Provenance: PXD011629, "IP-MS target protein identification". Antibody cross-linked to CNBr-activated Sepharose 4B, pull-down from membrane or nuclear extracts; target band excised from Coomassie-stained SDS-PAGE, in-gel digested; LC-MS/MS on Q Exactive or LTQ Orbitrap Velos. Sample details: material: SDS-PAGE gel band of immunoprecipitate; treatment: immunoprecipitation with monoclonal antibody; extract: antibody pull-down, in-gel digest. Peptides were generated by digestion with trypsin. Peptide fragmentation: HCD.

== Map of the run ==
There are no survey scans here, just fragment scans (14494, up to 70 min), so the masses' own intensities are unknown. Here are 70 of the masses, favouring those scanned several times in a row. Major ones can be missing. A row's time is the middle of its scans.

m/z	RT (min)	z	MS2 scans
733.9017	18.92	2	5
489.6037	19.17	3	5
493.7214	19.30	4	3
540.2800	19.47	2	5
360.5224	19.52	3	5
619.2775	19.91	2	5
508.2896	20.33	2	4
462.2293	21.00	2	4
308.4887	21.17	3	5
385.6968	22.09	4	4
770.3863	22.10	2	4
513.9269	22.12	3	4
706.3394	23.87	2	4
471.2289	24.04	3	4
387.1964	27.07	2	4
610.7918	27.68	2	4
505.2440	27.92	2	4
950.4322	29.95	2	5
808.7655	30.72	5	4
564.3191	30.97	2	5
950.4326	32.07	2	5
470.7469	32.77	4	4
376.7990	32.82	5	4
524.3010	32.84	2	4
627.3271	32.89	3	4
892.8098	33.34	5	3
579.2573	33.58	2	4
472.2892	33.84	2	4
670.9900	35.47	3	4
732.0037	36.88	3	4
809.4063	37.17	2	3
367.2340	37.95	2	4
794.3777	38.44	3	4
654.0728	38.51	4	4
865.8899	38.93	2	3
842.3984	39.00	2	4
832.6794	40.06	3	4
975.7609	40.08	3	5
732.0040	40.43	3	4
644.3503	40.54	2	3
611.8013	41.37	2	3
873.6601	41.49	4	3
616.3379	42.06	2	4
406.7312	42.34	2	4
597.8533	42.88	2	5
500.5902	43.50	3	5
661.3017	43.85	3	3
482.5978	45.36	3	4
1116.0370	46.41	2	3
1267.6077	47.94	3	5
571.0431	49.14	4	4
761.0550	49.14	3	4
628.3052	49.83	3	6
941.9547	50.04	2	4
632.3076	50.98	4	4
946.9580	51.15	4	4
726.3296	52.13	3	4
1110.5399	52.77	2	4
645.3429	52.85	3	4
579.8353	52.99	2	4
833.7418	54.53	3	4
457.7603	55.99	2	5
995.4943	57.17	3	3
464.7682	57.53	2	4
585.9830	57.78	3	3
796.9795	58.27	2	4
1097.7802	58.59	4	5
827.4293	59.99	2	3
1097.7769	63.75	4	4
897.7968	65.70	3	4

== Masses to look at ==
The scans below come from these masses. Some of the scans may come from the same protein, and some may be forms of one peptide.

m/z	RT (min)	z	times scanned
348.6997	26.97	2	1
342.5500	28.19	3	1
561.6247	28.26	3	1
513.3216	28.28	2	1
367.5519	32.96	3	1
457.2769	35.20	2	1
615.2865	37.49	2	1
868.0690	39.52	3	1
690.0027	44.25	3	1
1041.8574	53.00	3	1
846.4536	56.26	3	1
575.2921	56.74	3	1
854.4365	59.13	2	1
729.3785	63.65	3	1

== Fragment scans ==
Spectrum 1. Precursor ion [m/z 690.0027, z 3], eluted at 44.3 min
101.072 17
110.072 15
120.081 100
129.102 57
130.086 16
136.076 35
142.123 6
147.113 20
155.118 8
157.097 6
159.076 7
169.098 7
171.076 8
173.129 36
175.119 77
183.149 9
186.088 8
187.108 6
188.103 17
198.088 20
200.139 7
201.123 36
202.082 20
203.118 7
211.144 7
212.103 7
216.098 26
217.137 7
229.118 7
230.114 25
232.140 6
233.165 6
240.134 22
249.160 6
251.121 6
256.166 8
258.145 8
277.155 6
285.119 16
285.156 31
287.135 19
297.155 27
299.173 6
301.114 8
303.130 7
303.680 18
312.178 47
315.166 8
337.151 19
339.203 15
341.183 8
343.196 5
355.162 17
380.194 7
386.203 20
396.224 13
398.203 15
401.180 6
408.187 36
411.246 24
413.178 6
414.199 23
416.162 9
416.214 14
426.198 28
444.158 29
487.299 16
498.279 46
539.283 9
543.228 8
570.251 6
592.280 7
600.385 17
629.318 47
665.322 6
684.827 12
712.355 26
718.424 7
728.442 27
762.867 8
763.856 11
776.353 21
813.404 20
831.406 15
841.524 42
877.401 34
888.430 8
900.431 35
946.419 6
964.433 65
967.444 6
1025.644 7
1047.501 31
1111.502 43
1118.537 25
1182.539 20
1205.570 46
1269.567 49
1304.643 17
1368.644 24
Best candidate: LSNTQGVVSAFSTM(+15.99)MSVHR (probable, 95%)
Peaks accounted for: y(1) = 175.119, y(2) = 312.178, y(3) = 411.246, y(4) = 498.279, y(5) = 629.318, y(6) = 776.353, y(7) = 877.401, y(8) = 964.433, y(9) = 1111.502, y(10) = 1182.539, y(11) = 1269.567, y(12) = 1368.644, y(12)++ = 684.827, y(14)++ = 762.867, b(2) = 201.123, b(3) = 315.166, b(4) = 416.214, y(6)-CH4SO = 712.355, y(7)-CH4SO = 813.404, y(8)-CH4SO = 900.431, y(8)-H2O = 946.419, y(9)-CH4SO = 1047.501, y(10)-CH4SO = 1118.537, y(11)-CH4SO = 1205.570, y(12)-CH4SO = 1304.643, b(3)-H2O = 297.155, b(4)-H2O = 398.203, a(2) = 173.129, internal-VSA-H2O = 240.134, internal-GVV = 256.166, internal-VSA = 258.145, internal-SNT-H2O = 285.119, internal-QGV = 285.156, internal-TQG = 287.135, internal-SNT = 303.130, internal-GVVS = 343.196, internal-TQGV = 386.203, internal-NTQG = 401.180, imm. Q = 101.072, imm. H = 110.072, imm. F = 120.081

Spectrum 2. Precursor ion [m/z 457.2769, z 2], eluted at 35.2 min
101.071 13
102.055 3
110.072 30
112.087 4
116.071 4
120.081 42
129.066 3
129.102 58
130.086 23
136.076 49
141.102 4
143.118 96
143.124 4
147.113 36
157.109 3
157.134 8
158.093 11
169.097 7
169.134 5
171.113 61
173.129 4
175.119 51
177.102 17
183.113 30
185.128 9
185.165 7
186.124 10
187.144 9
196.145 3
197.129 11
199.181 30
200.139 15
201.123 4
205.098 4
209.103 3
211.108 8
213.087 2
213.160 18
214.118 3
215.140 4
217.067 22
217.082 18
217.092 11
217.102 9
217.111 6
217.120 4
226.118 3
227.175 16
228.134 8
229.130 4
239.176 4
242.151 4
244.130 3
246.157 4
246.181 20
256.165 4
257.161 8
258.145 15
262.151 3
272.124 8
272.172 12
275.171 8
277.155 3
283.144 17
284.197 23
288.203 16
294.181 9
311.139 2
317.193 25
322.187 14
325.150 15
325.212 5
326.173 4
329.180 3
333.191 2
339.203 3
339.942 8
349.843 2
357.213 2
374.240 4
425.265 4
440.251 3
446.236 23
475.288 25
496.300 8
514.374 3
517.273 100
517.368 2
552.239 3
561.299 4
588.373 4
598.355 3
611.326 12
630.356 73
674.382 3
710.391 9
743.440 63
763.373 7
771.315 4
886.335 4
Best candidate: AVLLAEAAR (secure, 99%)
Peaks accounted for: y(1) = 175.119, y(2) = 246.157, y(3) = 317.193, y(4) = 446.236, y(5) = 517.273, y(6) = 630.356, y(7) = 743.440, b(2) = 171.113, b(3) = 284.197, y(1)-H2O = 157.109, y(1)-NH3 = 158.093, y(2)-NH3 = 229.130, a(2) = 143.118, internal-AEA = 272.124, imm. E = 102.055, imm. R-NH3 = 112.087

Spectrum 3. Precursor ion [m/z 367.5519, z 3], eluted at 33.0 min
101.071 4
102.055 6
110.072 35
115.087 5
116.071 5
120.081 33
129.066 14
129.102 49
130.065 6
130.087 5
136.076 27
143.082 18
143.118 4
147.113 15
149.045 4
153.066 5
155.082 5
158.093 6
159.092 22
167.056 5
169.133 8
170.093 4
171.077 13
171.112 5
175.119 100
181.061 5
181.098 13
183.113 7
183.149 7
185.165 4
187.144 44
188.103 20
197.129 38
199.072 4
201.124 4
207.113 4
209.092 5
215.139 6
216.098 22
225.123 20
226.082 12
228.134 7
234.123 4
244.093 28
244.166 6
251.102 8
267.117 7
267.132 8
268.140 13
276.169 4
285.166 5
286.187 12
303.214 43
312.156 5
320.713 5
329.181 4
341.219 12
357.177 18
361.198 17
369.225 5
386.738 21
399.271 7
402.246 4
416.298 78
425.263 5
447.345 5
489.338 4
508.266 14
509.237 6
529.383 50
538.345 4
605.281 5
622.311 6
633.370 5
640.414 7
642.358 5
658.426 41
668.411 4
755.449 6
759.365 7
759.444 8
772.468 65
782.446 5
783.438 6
Best candidate: NTINEIIKR (secure, 99%)
Peaks accounted for: y(1) = 175.119, y(2) = 303.214, y(3) = 416.298, y(4) = 529.383, y(5) = 658.426, y(6) = 772.468, y(6)++ = 386.738, b(2) = 216.098, b(3) = 329.181, y(1)-NH3 = 158.093, y(2)-NH3 = 286.187, y(3)-NH3 = 399.271, y(5)-H2O = 640.414, y(5)-H2O++ = 320.713, b(2)-NH3 = 199.072, b(3)-NH3 = 312.156, a(2) = 188.103, internal-TI-CO = 187.144, internal-TI-H2O = 197.129, internal-TI = 215.139, internal-NE-H2O = 226.082, internal-IN = 228.134, internal-NE = 244.093, internal-INE = 357.177, imm. E = 102.055

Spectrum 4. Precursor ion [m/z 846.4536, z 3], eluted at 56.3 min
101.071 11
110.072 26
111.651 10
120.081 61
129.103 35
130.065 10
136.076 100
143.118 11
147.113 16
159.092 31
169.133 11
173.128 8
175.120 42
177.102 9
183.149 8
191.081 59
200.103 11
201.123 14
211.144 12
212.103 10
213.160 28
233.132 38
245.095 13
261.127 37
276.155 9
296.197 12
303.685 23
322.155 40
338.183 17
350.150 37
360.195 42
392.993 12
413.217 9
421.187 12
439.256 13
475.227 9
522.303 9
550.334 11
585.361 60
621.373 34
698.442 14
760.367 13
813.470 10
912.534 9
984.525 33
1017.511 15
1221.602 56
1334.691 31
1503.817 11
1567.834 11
Best candidate: YWAITVHVPM(+15.99)PSAGVVDIPIVEK (probable, 90%)
Peaks accounted for: y(1) = 147.113, y(2) = 276.155, y(5) = 585.361, y(6) = 698.442, y(7) = 813.470, y(8) = 912.534, y(15) = 1567.834, b(2) = 350.150, b(3) = 421.187, y(1)-H2O = 129.103, b(12)-CH4SO = 1334.691, a(2) = 322.155, internal-TVH = 338.183, internal-DIPI = 439.256, imm. H = 110.072, imm. Y = 136.076, imm. W = 159.092

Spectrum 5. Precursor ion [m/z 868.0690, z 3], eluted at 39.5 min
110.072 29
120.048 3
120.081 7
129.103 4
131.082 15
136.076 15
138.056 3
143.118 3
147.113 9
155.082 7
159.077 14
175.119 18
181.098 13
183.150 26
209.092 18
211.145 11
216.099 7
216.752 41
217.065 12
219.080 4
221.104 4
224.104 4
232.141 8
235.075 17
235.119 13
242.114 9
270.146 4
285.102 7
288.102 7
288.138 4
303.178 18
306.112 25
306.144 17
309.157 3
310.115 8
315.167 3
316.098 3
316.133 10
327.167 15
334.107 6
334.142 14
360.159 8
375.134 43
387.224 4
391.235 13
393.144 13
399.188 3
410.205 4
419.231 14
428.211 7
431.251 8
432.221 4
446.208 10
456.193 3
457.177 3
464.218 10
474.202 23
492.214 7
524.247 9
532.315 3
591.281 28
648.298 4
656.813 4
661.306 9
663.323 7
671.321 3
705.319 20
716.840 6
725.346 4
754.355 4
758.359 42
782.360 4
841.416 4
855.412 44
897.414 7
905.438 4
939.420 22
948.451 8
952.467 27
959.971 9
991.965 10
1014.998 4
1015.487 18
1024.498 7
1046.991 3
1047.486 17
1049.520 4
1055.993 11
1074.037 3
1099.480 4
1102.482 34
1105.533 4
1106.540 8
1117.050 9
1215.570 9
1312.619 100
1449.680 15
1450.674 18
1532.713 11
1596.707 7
Best candidate: SAM(+15.99)SVQSSLVM(+15.99)HPIYAYGSEEQR (secure, 99%)
Peaks accounted for: y(1) = 175.119, y(2) = 303.178, y(3) = 432.221, y(5) = 648.298, y(6) = 705.319, y(8) = 939.420, y(9) = 1102.482, y(10) = 1215.570, y(11) = 1312.619, y(11)++ = 656.813, y(12) = 1449.680, y(12)++ = 725.346, y(13) = 1596.707, y(16)++ = 948.451, y(17)++ = 991.965, y(18)++ = 1055.993, y(19)++ = 1105.533, b(2) = 159.077, b(3) = 306.112, b(4) = 393.144, b(5) = 492.214, y(13)-CH4SO = 1532.713, y(17)-CH4SO++ = 959.971, y(18)-H2O++ = 1046.991, y(18)-NH3++ = 1047.486, b(3)-CH4SO = 242.114, b(3)-H2O = 288.102, b(4)-H2O = 375.134, b(5)-CH4SO = 428.211, b(5)-H2O = 474.202, a(2) = 131.082, a(5) = 464.218, internal-PI-CO = 183.150, internal-PI = 211.145, internal-QS = 216.099, internal-M(+15.99)S-H2O = 217.065, internal-AM(+15.99) = 219.080, internal-M(+15.99)S = 235.075, internal-HP = 235.119, internal-M(+15.99)H = 285.102, internal-SVQ = 315.167, internal-M(+15.99)SV-H2O = 316.133, internal-M(+15.99)SV = 334.142, internal-SSLV = 387.224, imm. H = 110.072, imm. Y = 136.076, y(12) isotope = 1450.674

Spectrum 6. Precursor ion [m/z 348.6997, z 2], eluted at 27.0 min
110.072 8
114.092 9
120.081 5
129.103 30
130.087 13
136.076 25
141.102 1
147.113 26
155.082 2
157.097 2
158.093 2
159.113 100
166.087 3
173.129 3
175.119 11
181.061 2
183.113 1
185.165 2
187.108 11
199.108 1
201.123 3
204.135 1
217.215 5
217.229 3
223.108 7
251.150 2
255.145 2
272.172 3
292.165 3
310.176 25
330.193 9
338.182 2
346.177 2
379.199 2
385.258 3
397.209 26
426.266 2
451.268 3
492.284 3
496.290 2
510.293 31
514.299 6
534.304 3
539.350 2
Best candidate: unassigned

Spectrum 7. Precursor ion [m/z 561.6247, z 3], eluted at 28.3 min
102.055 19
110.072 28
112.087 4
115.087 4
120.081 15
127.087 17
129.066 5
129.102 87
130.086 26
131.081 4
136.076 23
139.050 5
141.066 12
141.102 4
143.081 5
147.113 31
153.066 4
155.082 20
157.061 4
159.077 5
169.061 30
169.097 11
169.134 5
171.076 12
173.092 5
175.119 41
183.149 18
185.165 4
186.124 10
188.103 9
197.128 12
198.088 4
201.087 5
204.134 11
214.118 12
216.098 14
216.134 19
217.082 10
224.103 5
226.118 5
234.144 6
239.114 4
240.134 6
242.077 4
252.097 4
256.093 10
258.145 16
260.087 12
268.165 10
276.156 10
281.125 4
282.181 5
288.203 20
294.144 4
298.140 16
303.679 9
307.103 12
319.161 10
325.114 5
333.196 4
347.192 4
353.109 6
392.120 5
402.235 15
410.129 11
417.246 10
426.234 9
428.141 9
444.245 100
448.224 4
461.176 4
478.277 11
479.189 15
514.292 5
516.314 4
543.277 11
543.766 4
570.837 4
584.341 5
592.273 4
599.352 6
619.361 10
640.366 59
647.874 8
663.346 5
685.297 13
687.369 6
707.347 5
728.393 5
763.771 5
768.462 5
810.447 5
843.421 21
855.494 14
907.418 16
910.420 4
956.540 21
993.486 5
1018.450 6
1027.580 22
Best candidate: EGSDGPLATSKPVPAEK (secure, 99%)
Peaks accounted for: y(1) = 147.113, y(2) = 276.156, y(3) = 347.192, y(4) = 444.245, y(6) = 640.366, y(7) = 768.462, y(8) = 855.494, y(9) = 956.540, y(10) = 1027.580, y(10)++ = 514.292, y(11)++ = 570.837, y(12)++ = 619.361, y(13)++ = 647.874, y(1)-H2O = 129.102, y(1)-NH3 = 130.086, y(2)-H2O = 258.145, y(4)-H2O = 426.234, b(2)-H2O = 169.061, b(3)-H2O = 256.093, b(5)-H2O = 428.141, a(1) = 102.055, a(2) = 159.077, internal-GSD-H2O = 242.077, internal-GSD = 260.087, internal-GPL = 268.165, internal-PLA = 282.181, internal-PAE = 298.140
Looks chimeric with: NTDEM(+15.99)VELR [z=2] - y(1) = 175.119, b(2) = 216.098, y(2) = 288.203, y(3) = 417.246, y(4) = 516.314, y(5) = 663.346, y(7) = 907.418

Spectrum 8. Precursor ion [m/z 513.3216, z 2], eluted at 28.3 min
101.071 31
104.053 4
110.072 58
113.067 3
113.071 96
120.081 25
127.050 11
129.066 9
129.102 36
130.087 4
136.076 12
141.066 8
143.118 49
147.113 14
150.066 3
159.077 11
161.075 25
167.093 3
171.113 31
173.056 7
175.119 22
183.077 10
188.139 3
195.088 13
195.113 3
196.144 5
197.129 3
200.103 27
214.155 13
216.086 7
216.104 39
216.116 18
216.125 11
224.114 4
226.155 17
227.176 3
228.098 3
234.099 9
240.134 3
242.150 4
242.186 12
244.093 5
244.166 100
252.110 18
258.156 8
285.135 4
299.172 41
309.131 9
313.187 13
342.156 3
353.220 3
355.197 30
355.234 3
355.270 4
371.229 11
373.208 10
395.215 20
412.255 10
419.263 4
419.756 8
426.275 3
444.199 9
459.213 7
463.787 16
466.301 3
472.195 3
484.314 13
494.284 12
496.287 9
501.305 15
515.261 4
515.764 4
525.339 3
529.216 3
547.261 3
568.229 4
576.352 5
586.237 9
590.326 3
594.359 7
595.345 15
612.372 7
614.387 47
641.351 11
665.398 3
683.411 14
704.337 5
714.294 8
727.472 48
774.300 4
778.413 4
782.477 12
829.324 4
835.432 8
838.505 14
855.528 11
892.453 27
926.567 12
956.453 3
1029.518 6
Best candidate: VAQILKEPK (secure, 99%)
Peaks accounted for: y(1) = 147.113, y(2) = 244.166, y(3) = 373.208, y(4) = 501.305, y(5) = 614.387, y(6) = 727.472, y(7) = 855.528, y(8) = 926.567, y(8)++ = 463.787, b(2) = 171.113, b(3) = 299.172, b(4) = 412.255, b(5) = 525.339, b(7) = 782.477, y(1)-H2O = 129.102, y(1)-NH3 = 130.087, y(2)-H2O = 226.155, y(3)-H2O = 355.197, y(4)-H2O++ = 242.150, y(6)-H2O++ = 355.234, y(7)-NH3 = 838.505, y(7)-H2O++ = 419.263, y(7)-NH3++ = 419.756, a(2) = 143.118, internal-AQI = 313.187, internal-LKE-H2O = 353.220, internal-ILK = 355.270, internal-LKE = 371.229, internal-ILKE = 484.314, imm. Q = 101.071

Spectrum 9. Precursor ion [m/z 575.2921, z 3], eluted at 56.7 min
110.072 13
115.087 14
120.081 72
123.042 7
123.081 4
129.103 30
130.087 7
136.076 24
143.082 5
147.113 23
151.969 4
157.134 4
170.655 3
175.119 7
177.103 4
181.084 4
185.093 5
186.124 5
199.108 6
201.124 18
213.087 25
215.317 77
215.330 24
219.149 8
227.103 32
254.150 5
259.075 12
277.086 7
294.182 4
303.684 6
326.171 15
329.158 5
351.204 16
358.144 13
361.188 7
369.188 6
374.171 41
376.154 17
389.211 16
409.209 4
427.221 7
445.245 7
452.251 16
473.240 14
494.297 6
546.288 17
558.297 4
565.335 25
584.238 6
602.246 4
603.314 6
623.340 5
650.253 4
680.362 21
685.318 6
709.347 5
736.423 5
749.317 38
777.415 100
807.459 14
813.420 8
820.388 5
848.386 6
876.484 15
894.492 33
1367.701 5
Best candidate: EM(+15.99)VPEFVVPDLTGFK (secure, 99%)
Peaks accounted for: y(1) = 147.113, y(2) = 294.182, y(3) = 351.204, y(4) = 452.251, y(5) = 565.335, y(6) = 680.362, y(7) = 777.415, y(7)++ = 389.211, y(8) = 876.484, b(2) = 277.086, b(3) = 376.154, b(5) = 602.246, b(6) = 749.317, b(7) = 848.386, y(1)-H2O = 129.103, y(1)-NH3 = 130.087, b(2)-CH4SO = 213.087, b(2)-H2O = 259.075, b(3)-H2O = 358.144, b(4)-CH4SO = 409.209, b(5)-H2O = 584.238, b(6)-CH4SO = 685.318, a(7) = 820.388, internal-PE-CO = 199.108, internal-PE = 227.103, internal-VPE = 326.171, internal-PEF = 374.171, internal-PDLT = 427.221, internal-VPEF = 473.240, imm. F = 120.081
Looks chimeric with: AALSALESFLK [z=2] - b(2) = 143.082, y(4) = 494.297, y(5) = 623.340, y(6) = 736.423, y(7) = 807.459, y(8) = 894.492

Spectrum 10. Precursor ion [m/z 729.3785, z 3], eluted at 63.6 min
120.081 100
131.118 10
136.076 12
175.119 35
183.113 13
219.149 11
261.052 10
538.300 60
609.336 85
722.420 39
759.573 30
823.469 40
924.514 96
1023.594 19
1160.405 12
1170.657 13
Best candidate: LC(+57.02)SELGLGGEFVTTIAYSIR (probable, 90%)
Peaks accounted for: y(1) = 175.119, y(4) = 538.300, y(5) = 609.336, y(6) = 722.420, y(7) = 823.469, y(8) = 924.514, y(9) = 1023.594, y(10) = 1170.657, imm. F = 120.081, imm. Y = 136.076

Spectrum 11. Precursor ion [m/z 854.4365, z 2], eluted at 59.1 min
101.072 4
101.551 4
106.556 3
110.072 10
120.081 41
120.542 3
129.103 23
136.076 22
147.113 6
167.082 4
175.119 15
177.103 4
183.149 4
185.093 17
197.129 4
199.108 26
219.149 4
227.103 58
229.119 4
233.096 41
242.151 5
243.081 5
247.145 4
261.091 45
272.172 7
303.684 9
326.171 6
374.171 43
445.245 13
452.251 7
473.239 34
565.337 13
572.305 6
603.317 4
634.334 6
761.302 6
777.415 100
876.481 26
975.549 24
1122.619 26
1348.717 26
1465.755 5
Relative to scan 9, this peptide measures about 16.00 Da lighter. Recurring here: that scan's y(1), y(4), y(5), y(7) and y(8). Moved by the same mass: scan 9's b(2) to 261.091.
Best candidate: EMVPEFVVPDLTGFK (secure, 99%)
Peaks accounted for: y(1) = 147.113, y(4) = 452.251, y(5) = 565.337, y(7) = 777.415, y(8) = 876.481, y(9) = 975.549, y(10) = 1122.619, y(12) = 1348.717, b(2) = 261.091, y(1)-H2O = 129.103, b(2)-H2O = 243.081, a(2) = 233.096, internal-VP = 197.129, internal-PE-CO = 199.108, internal-FV-CO = 219.149, internal-PE = 227.103, internal-DL = 229.119, internal-FV = 247.145, internal-VPE = 326.171, internal-PEF = 374.171, internal-VPEF = 473.239, internal-PEFVV = 572.305, imm. F = 120.081

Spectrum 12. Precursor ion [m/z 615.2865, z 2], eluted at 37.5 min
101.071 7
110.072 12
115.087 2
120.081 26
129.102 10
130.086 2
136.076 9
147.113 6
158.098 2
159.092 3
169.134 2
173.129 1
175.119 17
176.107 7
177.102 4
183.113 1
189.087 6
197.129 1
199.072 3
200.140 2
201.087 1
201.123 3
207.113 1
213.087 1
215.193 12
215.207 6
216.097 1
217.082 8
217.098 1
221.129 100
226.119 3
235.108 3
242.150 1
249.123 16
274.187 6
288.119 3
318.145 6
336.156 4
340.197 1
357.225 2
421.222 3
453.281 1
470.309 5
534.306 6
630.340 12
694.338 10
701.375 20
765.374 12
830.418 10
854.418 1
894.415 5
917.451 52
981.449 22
Best candidate: TFSEAC(+57.02)LM(+15.99)VR (secure, 99%)
Peaks accounted for: y(1) = 175.119, y(2) = 274.187, y(3) = 421.222, y(4) = 534.306, y(5) = 694.338, y(6) = 765.374, y(7) = 894.415, y(8) = 981.449, b(2) = 249.123, b(3) = 336.156, y(3)-CH4SO = 357.225, y(4)-CH4SO = 470.309, y(5)-CH4SO = 630.340, y(6)-CH4SO = 701.375, y(7)-CH4SO = 830.418, y(8)-CH4SO = 917.451, b(3)-H2O = 318.145, a(2) = 221.129, internal-SE-CO = 189.087, internal-SE-H2O = 199.072, internal-EA = 201.087, internal-FS-CO = 207.113, internal-SE = 217.082, internal-FS-H2O = 217.098, internal-FS = 235.108, internal-SEA = 288.119, imm. F = 120.081

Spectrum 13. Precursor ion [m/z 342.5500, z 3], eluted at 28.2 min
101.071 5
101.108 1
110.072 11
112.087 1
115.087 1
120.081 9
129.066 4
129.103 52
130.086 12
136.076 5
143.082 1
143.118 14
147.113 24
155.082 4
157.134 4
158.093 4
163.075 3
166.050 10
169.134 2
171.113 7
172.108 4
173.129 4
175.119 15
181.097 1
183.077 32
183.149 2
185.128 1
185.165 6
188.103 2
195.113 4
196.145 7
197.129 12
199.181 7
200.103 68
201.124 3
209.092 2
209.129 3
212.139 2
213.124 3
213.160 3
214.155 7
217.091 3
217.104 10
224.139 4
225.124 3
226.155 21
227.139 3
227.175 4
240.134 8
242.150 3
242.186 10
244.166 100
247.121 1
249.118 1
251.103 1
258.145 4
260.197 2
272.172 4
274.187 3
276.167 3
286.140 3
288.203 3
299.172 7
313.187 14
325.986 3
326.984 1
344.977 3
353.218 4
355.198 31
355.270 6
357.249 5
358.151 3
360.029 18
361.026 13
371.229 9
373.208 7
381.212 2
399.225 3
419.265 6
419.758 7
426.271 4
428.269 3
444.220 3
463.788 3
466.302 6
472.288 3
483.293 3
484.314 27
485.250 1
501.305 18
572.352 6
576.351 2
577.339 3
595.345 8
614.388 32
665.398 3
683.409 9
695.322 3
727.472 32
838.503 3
The same neutral mass as scan 8, in a different charge state and at about the same time. Shared peaks include scan 8's b(3), y(1), y(2), y(3), y(4), y(5), y(6) and y(8)++.
Best candidate: VAQILKEPK (secure, 99%)
Peaks accounted for: y(1) = 147.113, y(2) = 244.166, y(3) = 373.208, y(4) = 501.305, y(5) = 614.388, y(6) = 727.472, y(7)++ = 428.269, y(8)++ = 463.788, b(2) = 171.113, b(3) = 299.172, y(1)-H2O = 129.103, y(1)-NH3 = 130.086, y(2)-H2O = 226.155, y(2)-NH3 = 227.139, y(3)-H2O = 355.198, y(4)-H2O = 483.293, y(4)-H2O++ = 242.150, y(7)-NH3 = 838.503, y(7)-H2O++ = 419.265, y(7)-NH3++ = 419.758, a(2) = 143.118, internal-AQI = 313.187, internal-LKE-H2O = 353.218, internal-ILK = 355.270, internal-LKE = 371.229, internal-AQIL = 426.271, internal-ILKE = 484.314, imm. Q = 101.071, imm. K = 101.108

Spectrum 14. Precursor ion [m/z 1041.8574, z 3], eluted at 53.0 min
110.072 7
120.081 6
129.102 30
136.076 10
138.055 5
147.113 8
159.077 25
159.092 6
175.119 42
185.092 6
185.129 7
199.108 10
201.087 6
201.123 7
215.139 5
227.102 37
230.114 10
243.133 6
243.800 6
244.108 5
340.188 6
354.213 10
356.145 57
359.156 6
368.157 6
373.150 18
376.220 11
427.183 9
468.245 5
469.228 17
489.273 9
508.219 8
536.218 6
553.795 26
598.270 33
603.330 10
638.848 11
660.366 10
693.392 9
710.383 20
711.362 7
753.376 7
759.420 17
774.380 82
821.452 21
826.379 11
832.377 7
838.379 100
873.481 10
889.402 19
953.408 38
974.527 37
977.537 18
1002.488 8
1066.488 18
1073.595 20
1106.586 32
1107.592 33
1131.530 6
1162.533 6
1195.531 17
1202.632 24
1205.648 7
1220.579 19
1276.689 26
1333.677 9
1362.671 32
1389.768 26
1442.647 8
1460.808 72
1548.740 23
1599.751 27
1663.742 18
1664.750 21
Best candidate: KGPAPELQGVEVALAPEELELDPM(+15.99)AM(+15.99)TQK (secure, 99%)
Peaks accounted for: y(1) = 147.113, y(3) = 376.220, y(7) = 838.379, y(8) = 953.408, y(9) = 1066.488, y(10) = 1195.531, y(10)++ = 598.270, y(14) = 1663.742, y(14)++ = 832.377, b(4) = 354.213, b(7) = 693.392, b(8) = 821.452, b(10) = 977.537, b(10)++ = 489.273, b(11) = 1106.586, b(11)++ = 553.795, b(12) = 1205.648, b(12)++ = 603.330, b(13) = 1276.689, b(13)++ = 638.848, b(14) = 1389.768, b(15) = 1460.808, y(1)-H2O = 129.102, y(7)-CH4SO = 774.380, y(8)-CH4SO = 889.402, y(9)-CH4SO = 1002.488, y(10)-CH4SO = 1131.530, y(14)-CH4SO = 1599.751, internal-PEL = 340.188, internal-PEE = 356.145, internal-APEE = 427.183, internal-PELQ = 468.245, internal-PEEL = 469.228, b(11) isotope = 1107.592, y(14) isotope = 1664.750

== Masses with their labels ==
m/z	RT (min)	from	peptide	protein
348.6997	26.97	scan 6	unknown	-
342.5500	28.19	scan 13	VAQILKEPK	ATP5PO
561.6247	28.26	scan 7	EGSDGPLATSKPVPAEK	SRPRA
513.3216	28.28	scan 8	VAQILKEPK	ATP5PO
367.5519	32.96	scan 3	NTINEIIKR	LPCAT2
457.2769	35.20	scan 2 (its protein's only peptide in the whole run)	AVLLAEAAR	SREBF2 (rests on one peptide)
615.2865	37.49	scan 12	TFSEAC(+57.02)LM(+15.99)VR	DAP3
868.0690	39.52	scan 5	SAM(+15.99)SVQSSLVM(+15.99)HPIYAYGSEEQR	GCDH
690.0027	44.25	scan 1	LSNTQGVVSAFSTM(+15.99)MSVHR	ATP5PO
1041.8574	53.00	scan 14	KGPAPELQGVEVALAPEELELDPM(+15.99)AM(+15.99)TQK	SF3B2
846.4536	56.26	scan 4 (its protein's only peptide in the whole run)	YWAITVHVPM(+15.99)PSAGVVDIPIVEK	RPUSD4 (rests on one peptide)
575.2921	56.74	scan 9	EM(+15.99)VPEFVVPDLTGFK	MRPL41
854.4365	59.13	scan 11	EMVPEFVVPDLTGFK	MRPL41
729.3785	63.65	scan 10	LC(+57.02)SELGLGGEFVTTIAYSIR	SMARCB1 (or a close relative)

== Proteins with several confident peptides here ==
- Scans 1, 8 and 13: 2 peptides of ATP synthase peripheral stalk subunit OSCP, mitochondrial (ATP5PO, P48047, Homo sapiens). These scans cover residues 65-73 and 118-136 of its 213 residues.